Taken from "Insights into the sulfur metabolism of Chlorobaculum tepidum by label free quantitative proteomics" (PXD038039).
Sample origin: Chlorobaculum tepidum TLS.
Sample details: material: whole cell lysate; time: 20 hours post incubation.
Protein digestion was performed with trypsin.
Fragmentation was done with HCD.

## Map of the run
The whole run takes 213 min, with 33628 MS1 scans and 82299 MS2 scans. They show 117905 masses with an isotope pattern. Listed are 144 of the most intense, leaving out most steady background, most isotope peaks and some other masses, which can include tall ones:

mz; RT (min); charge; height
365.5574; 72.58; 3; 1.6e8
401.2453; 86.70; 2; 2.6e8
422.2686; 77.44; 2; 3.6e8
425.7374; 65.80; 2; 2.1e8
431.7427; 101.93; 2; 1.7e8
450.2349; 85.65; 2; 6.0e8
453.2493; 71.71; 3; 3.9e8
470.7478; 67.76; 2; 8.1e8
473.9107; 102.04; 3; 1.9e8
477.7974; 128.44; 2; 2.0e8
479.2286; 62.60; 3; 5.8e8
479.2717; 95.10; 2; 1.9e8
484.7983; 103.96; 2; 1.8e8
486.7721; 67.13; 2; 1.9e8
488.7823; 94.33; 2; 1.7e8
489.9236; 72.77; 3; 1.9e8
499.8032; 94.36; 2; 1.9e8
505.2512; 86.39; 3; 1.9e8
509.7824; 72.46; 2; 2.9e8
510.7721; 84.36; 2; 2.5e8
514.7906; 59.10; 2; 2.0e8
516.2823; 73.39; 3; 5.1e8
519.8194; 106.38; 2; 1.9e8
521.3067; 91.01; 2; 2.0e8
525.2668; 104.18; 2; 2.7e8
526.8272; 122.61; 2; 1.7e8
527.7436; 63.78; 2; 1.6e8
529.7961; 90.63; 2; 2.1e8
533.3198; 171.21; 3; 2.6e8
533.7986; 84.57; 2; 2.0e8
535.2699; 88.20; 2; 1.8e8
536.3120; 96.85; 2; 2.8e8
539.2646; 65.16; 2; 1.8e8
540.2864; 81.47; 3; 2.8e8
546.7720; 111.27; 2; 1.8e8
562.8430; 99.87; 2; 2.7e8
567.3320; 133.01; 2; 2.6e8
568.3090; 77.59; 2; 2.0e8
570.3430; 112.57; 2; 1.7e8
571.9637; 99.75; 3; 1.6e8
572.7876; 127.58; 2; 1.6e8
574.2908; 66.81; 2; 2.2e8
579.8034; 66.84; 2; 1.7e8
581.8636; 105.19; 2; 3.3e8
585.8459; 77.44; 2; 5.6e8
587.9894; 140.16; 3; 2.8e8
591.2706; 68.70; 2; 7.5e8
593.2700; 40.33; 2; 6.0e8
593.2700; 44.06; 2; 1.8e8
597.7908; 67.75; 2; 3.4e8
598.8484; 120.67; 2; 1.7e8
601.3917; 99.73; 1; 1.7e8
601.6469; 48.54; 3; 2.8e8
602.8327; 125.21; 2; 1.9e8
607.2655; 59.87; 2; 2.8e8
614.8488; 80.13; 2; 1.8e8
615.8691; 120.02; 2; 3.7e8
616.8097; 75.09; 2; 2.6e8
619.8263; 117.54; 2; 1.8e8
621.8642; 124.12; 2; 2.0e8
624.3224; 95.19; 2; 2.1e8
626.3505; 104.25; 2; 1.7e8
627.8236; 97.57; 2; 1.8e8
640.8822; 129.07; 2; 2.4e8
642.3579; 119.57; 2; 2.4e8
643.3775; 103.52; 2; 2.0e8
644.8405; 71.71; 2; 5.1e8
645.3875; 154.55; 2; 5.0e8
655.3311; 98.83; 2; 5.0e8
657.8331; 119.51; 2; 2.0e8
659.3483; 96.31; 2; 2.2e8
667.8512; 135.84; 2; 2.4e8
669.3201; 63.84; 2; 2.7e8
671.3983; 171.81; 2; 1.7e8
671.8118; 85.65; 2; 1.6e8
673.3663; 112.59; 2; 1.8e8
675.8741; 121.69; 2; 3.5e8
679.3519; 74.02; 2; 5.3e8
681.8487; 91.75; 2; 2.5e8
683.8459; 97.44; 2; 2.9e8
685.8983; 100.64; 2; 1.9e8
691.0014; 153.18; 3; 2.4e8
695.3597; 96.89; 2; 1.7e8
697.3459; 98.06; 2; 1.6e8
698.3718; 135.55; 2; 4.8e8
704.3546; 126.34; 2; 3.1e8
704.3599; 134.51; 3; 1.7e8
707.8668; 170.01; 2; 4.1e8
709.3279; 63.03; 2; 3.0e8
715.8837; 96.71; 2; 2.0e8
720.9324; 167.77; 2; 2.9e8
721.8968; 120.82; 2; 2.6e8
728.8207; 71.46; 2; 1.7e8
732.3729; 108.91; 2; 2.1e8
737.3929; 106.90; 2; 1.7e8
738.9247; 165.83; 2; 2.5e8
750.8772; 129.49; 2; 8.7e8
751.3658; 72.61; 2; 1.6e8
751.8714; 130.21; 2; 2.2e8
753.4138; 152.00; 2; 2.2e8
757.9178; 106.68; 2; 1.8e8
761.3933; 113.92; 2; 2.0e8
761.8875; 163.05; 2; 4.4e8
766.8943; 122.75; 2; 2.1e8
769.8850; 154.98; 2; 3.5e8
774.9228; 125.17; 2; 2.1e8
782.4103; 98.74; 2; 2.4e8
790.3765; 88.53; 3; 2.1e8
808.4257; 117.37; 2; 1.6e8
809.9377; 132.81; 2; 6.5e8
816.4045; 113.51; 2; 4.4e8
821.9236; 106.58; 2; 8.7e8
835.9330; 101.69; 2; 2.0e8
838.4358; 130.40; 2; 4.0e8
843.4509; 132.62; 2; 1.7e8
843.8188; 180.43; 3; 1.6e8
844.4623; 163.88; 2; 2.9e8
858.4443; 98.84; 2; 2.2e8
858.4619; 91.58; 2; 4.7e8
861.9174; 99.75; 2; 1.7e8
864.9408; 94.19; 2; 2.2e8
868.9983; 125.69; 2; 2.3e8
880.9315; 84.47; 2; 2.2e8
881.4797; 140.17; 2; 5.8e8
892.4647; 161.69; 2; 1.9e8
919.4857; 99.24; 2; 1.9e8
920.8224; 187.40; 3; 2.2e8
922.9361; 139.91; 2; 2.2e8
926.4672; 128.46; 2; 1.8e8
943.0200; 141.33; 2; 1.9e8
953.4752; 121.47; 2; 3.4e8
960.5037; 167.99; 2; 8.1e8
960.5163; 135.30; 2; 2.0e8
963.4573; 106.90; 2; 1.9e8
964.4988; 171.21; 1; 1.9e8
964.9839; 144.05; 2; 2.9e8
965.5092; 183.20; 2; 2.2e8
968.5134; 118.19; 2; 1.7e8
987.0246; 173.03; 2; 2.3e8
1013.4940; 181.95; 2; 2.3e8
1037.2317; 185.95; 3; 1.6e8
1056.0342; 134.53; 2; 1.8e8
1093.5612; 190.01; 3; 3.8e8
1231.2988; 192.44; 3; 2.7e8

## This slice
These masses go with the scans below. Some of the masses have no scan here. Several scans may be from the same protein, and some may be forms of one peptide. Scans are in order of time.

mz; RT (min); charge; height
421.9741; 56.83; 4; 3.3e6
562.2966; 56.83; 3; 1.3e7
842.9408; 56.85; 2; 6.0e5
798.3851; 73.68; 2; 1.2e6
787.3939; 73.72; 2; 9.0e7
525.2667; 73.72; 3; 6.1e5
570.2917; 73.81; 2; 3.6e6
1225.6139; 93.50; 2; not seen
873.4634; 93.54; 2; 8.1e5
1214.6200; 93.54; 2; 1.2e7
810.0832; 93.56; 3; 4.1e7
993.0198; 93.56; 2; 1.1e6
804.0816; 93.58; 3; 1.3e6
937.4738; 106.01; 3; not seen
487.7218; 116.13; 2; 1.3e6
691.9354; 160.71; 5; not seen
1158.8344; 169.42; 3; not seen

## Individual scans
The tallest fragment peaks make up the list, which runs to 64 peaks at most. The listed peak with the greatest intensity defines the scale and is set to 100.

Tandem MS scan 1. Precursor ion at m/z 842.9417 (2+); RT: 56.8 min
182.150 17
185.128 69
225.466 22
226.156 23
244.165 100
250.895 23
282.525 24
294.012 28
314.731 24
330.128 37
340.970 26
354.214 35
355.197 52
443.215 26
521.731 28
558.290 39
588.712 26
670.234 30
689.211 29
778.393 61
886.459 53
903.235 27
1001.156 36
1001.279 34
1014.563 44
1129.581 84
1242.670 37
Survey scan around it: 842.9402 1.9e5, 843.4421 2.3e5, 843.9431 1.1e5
Sequence: LAEEIDKAEKADQPK
Conf.: 0.99
Could also be: none close
Protein: Cytochrome c-555, membrane-bound (CT0073, Q8KG95)
Explained peaks:
185.13 b2
226.16 y2-H2O
244.17 y2
330.13 int. AEE
354.21 y3-H2O
355.20 y3-NH3
443.22 b4
558.29 y5
886.46 y8
1014.56 y9
1129.58 y10
1242.67 y11

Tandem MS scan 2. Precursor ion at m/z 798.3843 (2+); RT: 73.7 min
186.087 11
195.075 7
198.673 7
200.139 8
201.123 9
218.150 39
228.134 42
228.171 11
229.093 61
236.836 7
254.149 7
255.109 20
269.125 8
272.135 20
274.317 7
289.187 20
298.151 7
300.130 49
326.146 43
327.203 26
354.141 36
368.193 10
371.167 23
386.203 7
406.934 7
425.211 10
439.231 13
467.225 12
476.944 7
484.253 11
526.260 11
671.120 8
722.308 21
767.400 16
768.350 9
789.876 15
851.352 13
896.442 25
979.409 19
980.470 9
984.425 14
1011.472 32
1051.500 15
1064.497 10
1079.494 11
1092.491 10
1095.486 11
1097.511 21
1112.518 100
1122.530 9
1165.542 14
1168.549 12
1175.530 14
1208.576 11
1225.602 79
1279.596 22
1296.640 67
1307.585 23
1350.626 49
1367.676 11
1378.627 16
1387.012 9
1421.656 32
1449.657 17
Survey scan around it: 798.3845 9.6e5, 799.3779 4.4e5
Sequence: GGNAALTDEQLTNAAK and a sodium ion in place of a proton (+21.982 Da), position not fixed by the fragments
Conf.: 0.90
Could also be: none close
Protein: Cytochrome c-555, membrane-bound (CT0073, Q8KG95)
Explained peaks:
186.09 int. NA
200.14 y2-H2O
201.12 y2-NH3
218.15 y2
229.09 b3
272.14 a4
289.19 y3
300.13 b4
354.14 b5-NH3
371.17 b5
386.20 y4-NH3
467.23 b6-NH3
484.25 b6
722.31 b8
789.88 precursor-NH3²⁺
851.35 b9
979.41 b10
1011.47 y9
1064.50 a11
1092.49 b11
1095.49 y10-NH3
1112.52 y10
1175.53 b12-H2O
1208.58 y11-NH3
1225.60 y11
1279.60 a13
1296.64 y12
1307.59 b13
1350.63 a14
1367.68 y13
1378.63 b14
1421.66 a15
1449.66 b15

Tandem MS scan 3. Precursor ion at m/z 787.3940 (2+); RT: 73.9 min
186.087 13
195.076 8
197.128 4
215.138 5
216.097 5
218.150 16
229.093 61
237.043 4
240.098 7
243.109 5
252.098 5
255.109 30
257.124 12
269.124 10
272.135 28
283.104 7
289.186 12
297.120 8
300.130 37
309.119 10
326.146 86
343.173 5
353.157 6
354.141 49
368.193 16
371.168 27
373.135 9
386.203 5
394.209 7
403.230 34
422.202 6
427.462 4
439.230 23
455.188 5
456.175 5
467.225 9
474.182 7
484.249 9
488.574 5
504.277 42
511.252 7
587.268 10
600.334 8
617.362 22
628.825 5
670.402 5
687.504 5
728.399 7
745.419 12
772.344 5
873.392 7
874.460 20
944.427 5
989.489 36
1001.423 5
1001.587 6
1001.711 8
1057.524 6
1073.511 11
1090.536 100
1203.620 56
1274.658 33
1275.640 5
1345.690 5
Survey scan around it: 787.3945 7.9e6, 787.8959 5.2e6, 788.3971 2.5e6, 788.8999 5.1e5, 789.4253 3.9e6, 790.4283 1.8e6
Relative to scan 2, this peptide measures about 21.98 Da lighter. Shared peaks include scan 2's b3, b4, b5, b6, y2 and y3. Moved by the same mass: scan 2's y9 to 989.49, y10 to 1090.54, y11 to 1203.62, y12 to 1274.66, y13 to 1345.69.
Sequence: GGNAALTDEQLTNAAK
Conf.: 0.99
Could also be: none close
Protein: Cytochrome c-555, membrane-bound (CT0073, Q8KG95)
Explained peaks:
186.09 int. NA
197.13 int. LT-H2O
215.14 int. LT
216.10 int. TN
218.15 y2
229.09 b3
243.11 int. GNA
257.12 int. NAA
272.14 a4
283.10 b4-NH3
289.19 y3
300.13 b4
343.17 a5
353.16 b5-H2O
354.14 b5-NH3
371.17 b5
373.14 int. DEQ
386.20 y4-NH3
403.23 y4
467.23 b6-NH3
474.18 int. TDEQ
484.25 b6
504.28 y5
600.33 y6-NH3
617.36 y6
628.83 y12-H2O²⁺
728.40 y7-NH3
745.42 y7
874.46 y8
989.49 y9
1073.51 y10-NH3
1090.54 y10
1203.62 y11
1274.66 y12
1345.69 y13

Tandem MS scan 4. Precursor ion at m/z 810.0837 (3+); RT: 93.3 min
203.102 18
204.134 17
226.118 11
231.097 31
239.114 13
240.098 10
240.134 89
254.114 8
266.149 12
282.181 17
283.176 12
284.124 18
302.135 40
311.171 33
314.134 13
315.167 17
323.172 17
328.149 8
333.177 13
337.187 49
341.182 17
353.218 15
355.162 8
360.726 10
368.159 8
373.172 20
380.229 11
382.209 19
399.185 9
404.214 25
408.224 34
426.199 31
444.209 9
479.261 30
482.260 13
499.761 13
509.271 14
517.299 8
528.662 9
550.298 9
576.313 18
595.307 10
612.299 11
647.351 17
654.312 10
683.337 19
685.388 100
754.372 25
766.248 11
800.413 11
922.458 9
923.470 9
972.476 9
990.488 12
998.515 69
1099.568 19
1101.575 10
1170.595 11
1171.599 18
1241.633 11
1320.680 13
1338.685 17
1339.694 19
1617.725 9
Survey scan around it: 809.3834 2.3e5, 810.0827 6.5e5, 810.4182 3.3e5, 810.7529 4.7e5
Sequence: TEAAAPAAAPAPAPAATPTDPALAEGK
Conf.: 0.99
Could also be: none close
Protein: Cytochrome c-555, membrane-bound (CT0073, Q8KG95)
Explained peaks:
203.10 a2
204.13 y2
231.10 b2
240.13 int. AAP
266.15 int. PAP
282.18 int. PAL
284.12 b3-H2O
302.14 b3
311.17 int. AAAP
314.13 int. PTD
315.17 y3-H2O
333.18 y3
337.19 int. APAP
341.18 int. PAAT
353.22 int. PALA
355.16 b4-H2O
373.17 b4
404.21 y4
408.22 int. PAAAP
426.20 b5-H2O
444.21 b5
479.26 int. PAAAPA
482.26 int. PALAE
499.76 y10²⁺
509.27 int. PAPAAT
517.30 y5
595.31 int. PTDPAL
612.30 b7
683.34 b8
685.39 y7
754.37 b9
800.41 y8
922.46 b11
998.52 y10
1099.57 y11
1170.60 y12
1241.63 y13
1320.68 y14-H2O
1338.69 y14
1339.69 y14 M+1

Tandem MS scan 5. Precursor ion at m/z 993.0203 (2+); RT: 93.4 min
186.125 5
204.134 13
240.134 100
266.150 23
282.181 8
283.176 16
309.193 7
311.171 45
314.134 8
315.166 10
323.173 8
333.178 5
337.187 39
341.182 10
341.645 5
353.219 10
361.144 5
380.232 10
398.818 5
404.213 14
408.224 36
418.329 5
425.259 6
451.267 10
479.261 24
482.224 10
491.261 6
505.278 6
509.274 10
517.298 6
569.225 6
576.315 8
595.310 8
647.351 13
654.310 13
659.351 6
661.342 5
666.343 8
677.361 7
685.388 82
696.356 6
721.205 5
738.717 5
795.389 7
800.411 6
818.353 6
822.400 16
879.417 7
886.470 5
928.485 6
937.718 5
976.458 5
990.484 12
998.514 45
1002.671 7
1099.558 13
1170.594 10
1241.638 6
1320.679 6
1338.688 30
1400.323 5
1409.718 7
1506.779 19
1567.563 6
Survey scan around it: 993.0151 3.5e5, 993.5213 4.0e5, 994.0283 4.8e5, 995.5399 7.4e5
Against scan 4, the neutral mass is about 443.20 Da lighter. The two peak together, so the shorter may have broken off the longer in the ion source. Recurring here: that scan's y5, y7, y8, y10, y11, y12, y13 and y14. Shifted by that mass: scan 4's b8 to 240.13 (b3 here), b9 to 311.17 (b4 here), b11 to 479.26 (b6 here).
Sequence: PAAAPAPAPAATPTDPALAEGK
Conf.: 0.99
Could also be: none close
Protein: Cytochrome c-555, membrane-bound (CT0073, Q8KG95)
Explained peaks:
186.13 y2-H2O
204.13 y2
240.13 b3
266.15 int. PAP
282.18 int. PAL
283.18 a4
311.17 b4
314.13 int. PTD
315.17 y3-H2O
333.18 y3
337.19 int. APAP
341.18 int. PAAT
353.22 int. PALA
380.23 a5
404.21 y4
408.22 b5
451.27 a6
479.26 b6
482.22 int. PTDPA
505.28 int. PAPAPA
509.27 int. PAPAAT
517.30 y5
576.32 b7
595.31 int. PTDPAL
647.35 b8
685.39 y7
696.36 y15-H2O²⁺
800.41 y8
886.47 b11
998.51 y10
1099.56 y11
1170.59 y12
1241.64 y13
1320.68 y14-H2O
1338.69 y14
1409.72 y15
1506.78 y16

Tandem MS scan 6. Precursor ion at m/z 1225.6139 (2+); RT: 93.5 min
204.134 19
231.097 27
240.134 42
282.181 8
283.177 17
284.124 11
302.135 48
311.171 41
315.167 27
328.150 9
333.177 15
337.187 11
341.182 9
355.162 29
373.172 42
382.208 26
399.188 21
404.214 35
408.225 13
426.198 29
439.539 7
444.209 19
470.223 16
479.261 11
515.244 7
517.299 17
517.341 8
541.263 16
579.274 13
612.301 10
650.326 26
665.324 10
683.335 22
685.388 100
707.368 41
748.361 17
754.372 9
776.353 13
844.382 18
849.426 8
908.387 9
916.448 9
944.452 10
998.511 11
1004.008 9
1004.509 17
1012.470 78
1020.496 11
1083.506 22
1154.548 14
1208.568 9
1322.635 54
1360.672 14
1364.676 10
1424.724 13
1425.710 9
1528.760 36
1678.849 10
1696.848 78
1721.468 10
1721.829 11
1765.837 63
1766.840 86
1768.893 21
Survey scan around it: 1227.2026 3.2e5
Against scan 4, the neutral mass is about 21.98 Da heavier. Shared peaks include that scan's b7, b8, b9, y2, y3, y4, y5 and y7. Moved by the same mass: scan 4's y10 to 1020.50, y14 to 1360.67.
Sequence: TEAAAPAAAPAPAPAATPTDPALAEGK with a sodium ion in place of a proton (+21.982 Da); the site is not settled
Conf.: 0.90
Could also be: none close
Protein: Cytochrome c-555, membrane-bound (CT0073, Q8KG95)
Explained peaks:
204.13 y2
231.10 b2
240.13 int. AAP
282.18 int. PAL
284.12 b3-H2O
302.14 b3
311.17 int. AAAP
315.17 y3-H2O
333.18 y3
337.19 int. APAP
341.18 int. PAAT
355.16 b4-H2O
373.17 b4
404.21 y4
408.23 int. PAAAP
426.20 b5-H2O
444.21 b5
479.26 int. PAAAPA
517.30 y5
541.26 b6
612.30 b7
665.32 b8-H2O
683.34 b8
685.39 y7
754.37 b9
1004.01 y22²⁺
1004.51 y22²⁺ M+1
1020.50 y10
1360.67 y14
1528.76 y16
1678.85 y18-H2O
1696.85 y18
1765.84 b20
1766.84 b20 M+1

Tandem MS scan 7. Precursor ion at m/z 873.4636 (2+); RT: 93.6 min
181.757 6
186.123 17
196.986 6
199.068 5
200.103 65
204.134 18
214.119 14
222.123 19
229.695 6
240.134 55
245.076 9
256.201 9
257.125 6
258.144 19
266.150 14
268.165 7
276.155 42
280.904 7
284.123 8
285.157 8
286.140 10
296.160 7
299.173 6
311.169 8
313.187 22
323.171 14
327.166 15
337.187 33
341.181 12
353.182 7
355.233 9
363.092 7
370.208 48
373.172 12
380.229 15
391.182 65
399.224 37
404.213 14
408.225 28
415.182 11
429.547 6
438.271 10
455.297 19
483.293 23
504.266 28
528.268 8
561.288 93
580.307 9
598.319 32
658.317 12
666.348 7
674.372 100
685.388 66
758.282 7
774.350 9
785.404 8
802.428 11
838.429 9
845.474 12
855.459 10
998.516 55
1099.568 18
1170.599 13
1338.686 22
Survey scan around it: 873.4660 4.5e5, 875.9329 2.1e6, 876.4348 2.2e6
Relative to scan 5, the neutral mass is about 239.11 Da lighter. The two peak together, so the shorter may have broken off the longer in the ion source. The peaks in common include scan 5's y2, y4, y7, y10, y11, y12 and y14.
Sequence: APAPAPAATPTDPALAEGK
Conf.: 0.90
Could also be: none close
Protein: Cytochrome c-555, membrane-bound (CT0073, Q8KG95)
Explained peaks:
186.12 y2-H2O
204.13 y2
222.12 b3-H2O
240.13 b3
266.15 int. PAP
284.12 int. DPA
311.17 int. APAA
337.19 b4
341.18 int. PAAT
380.23 a5
404.21 y4
408.23 b5
415.18 int. TPTD
685.39 y7
998.52 y10
1099.57 y11
1170.60 y12
1338.69 y14

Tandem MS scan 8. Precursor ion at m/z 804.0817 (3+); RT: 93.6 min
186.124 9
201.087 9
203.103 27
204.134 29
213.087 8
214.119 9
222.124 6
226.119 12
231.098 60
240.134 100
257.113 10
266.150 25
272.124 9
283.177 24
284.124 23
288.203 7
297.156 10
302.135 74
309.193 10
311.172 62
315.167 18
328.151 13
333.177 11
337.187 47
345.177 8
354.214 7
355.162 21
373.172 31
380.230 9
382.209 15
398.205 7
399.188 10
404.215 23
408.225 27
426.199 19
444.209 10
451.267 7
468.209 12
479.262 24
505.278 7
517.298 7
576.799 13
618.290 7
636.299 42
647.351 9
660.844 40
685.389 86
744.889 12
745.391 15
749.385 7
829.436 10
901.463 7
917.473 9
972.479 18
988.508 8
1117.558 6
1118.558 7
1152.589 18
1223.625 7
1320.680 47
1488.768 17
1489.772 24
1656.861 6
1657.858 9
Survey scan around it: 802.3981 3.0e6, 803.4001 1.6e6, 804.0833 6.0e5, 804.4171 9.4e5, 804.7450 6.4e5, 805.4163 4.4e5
Against scan 4, this peptide measures about 18.01 Da lighter. The peaks in common include that scan's b3, b4, b5, y2, y3, y4, y5 and y7. Moved by the same mass: that scan's y12 to 1152.59, y13 to 1223.63, y14 to 1320.68.
Sequence: TEAAAPAAAPAPAPAAT(-18.01)PTDPALAEGK
Conf.: 0.75
Could also be: TEAAAPAAAPAPAPAATPTD(-18.01)PALAEGK (confidence 0.05); TEAAAPAAAPAPAPAATPT(-18.01)DPALAEGK (confidence 0.05)
Protein: Cytochrome c-555, membrane-bound (CT0073, Q8KG95)
Explained peaks (top candidate):
186.12 y2-H2O
201.09 int. EA
203.10 a2
204.13 y2
213.09 b2-H2O
214.12 int. AAA
226.12 int. AAT(-18.01)
231.10 b2
240.13 int. AAP
266.15 int. PAP
272.12 int. EAA
284.12 b3-H2O
302.14 b3
311.17 int. AAAP
315.17 y3-H2O
333.18 y3
337.19 int. APAP
345.18 a4
355.16 b4-H2O
373.17 b4
404.22 y4
408.23 int. PAAAP
426.20 b5-H2O
444.21 b5
479.26 int. PAAAPA
505.28 int. PAPAPA
517.30 y5
576.80 y12²⁺
660.84 y14²⁺
685.39 y7
744.89 y16²⁺
745.39 y16²⁺ M+1
901.46 y9
1152.59 y12
1223.63 y13
1320.68 y14
1488.77 y16
1489.77 y16 M+1
1656.86 y18
1657.86 y18 M+1

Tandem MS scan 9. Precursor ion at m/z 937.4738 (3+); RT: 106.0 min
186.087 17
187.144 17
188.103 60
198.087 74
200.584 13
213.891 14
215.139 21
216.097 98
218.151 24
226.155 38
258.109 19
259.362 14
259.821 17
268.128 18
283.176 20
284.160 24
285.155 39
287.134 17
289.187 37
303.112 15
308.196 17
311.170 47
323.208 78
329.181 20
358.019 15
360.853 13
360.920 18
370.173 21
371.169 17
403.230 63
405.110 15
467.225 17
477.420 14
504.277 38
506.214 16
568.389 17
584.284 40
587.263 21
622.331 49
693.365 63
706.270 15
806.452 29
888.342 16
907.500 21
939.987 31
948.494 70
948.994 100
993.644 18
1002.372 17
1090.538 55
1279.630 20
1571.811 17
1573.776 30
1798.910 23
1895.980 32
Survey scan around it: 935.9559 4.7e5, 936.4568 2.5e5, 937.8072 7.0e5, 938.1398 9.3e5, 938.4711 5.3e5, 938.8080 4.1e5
Relative to scan 3, the neutral mass is about 1236.63 Da heavier. Recurring here: that scan's y2, y3, y4, y5 and y10.
Sequence: NTINGLNGMPPKGGNAALTDEQLTNAAK
Conf.: 0.90
Could also be: none close
Protein: Cytochrome c-555, membrane-bound (CT0073, Q8KG95)
Explained peaks:
186.09 int. NA
187.14 int. TI-CO
188.10 a2
198.09 b2-H2O
215.14 int. TI
216.10 b2
218.15 y2
226.16 int. PK
258.11 int. EQ
283.18 int. PKG
285.16 int. ING
287.13 int. TNA
289.19 y3
303.11 int. NGM
311.17 b3-H2O
323.21 int. PPK
329.18 b3
403.23 y4
504.28 y5
939.99 y19-NH3²⁺
948.49 y19²⁺
948.99 y19²⁺ M+1
1090.54 y10
1573.78 y16
1895.98 y19

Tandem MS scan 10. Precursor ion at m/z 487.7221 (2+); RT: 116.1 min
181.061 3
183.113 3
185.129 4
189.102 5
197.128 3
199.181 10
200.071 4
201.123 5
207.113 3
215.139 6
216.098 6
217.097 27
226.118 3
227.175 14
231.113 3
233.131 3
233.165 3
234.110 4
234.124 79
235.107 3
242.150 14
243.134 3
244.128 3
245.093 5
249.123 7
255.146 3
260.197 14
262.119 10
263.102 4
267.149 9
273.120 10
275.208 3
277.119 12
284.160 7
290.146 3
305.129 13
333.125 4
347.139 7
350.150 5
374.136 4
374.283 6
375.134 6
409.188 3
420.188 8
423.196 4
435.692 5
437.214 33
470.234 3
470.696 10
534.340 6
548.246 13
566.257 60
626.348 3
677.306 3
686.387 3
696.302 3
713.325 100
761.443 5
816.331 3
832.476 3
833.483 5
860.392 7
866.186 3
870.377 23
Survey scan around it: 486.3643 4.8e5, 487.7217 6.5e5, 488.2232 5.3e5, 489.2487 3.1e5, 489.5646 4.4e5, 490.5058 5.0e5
Sequence: NFFEFDR
Conf.: 0.99
Could also be: none close
Protein: Xanthine/uracil permease family protein (CT1493, Q8KCC9)
Explained peaks:
234.12 a2
235.11 int. FD-CO
245.09 b2-NH3
249.12 int. FE-CO
262.12 b2
263.10 int. FD
273.12 y2-NH3
277.12 int. FE
290.15 y2
409.19 b3
420.19 y3-NH3
437.21 y3
548.25 y4-H2O
566.26 y4
696.30 y5-NH3
713.33 y5
860.39 y6

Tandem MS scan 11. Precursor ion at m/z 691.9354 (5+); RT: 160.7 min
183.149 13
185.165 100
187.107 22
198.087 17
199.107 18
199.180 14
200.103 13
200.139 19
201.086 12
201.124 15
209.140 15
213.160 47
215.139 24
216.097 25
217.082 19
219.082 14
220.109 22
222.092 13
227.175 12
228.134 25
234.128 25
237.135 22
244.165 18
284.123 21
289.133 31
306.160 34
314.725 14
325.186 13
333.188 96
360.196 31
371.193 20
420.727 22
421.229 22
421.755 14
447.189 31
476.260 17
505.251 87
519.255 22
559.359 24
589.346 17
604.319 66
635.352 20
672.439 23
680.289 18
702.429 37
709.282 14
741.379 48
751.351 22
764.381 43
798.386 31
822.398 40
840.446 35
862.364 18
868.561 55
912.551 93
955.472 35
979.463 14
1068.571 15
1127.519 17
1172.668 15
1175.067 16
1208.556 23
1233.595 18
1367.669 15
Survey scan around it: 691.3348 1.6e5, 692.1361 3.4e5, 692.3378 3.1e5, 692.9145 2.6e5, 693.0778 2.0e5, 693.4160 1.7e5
Sequence: no peptide assigned

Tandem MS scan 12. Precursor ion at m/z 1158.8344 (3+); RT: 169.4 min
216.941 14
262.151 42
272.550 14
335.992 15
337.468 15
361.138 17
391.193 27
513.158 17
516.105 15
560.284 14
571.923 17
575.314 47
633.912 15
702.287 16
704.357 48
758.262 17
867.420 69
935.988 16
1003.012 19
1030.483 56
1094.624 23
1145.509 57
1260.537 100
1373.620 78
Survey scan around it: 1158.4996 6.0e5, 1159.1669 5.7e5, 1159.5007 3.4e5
Sequence: no reliable match

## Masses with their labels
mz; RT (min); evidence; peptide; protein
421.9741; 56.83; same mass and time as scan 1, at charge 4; LAEEIDKAEKADQPK; Cytochrome c-555, membrane-bound (Q8KG95)
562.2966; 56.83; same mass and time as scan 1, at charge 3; LAEEIDKAEKADQPK; Cytochrome c-555, membrane-bound (Q8KG95)
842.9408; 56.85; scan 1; LAEEIDKAEKADQPK; Cytochrome c-555, membrane-bound (Q8KG95)
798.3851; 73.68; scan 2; GGNAALTDEQLTNAAK plus a sodium ion in place of a proton (+21.982 Da), site not determined; Cytochrome c-555, membrane-bound (Q8KG95)
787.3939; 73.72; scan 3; GGNAALTDEQLTNAAK; Cytochrome c-555, membrane-bound (Q8KG95)
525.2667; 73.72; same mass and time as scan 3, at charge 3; GGNAALTDEQLTNAAK; Cytochrome c-555, membrane-bound (Q8KG95)
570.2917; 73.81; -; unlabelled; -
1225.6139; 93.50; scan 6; TEAAAPAAAPAPAPAATPTDPALAEGK, carrying a sodium ion in place of a proton (+21.982 Da) at an undetermined site; Cytochrome c-555, membrane-bound (Q8KG95)
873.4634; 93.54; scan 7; APAPAPAATPTDPALAEGK; Cytochrome c-555, membrane-bound (Q8KG95)
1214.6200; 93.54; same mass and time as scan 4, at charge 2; TEAAAPAAAPAPAPAATPTDPALAEGK; Cytochrome c-555, membrane-bound (Q8KG95)
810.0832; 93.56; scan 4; TEAAAPAAAPAPAPAATPTDPALAEGK; Cytochrome c-555, membrane-bound (Q8KG95)
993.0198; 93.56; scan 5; PAAAPAPAPAATPTDPALAEGK; Cytochrome c-555, membrane-bound (Q8KG95)
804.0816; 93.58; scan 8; TEAAAPAAAPAPAPAAT(-18.01)PTDPALAEGK (site uncertain); Cytochrome c-555, membrane-bound (Q8KG95)
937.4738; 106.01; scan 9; NTINGLNGMPPKGGNAALTDEQLTNAAK; Cytochrome c-555, membrane-bound (Q8KG95)
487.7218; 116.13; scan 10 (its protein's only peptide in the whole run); NFFEFDR; Xanthine/uracil permease family protein (Q8KCC9) (rests on one peptide)
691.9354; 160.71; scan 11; unlabelled; -
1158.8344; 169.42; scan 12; unlabelled; -

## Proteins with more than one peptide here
- Scans 1, 2, 3, 4, 5, 6, 7, 8 and 9: 6 peptides of Cytochrome c-555, membrane-bound (CT0073, Q8KG95). These scans cover residues 27-68 and 109-136 of its 143 residues.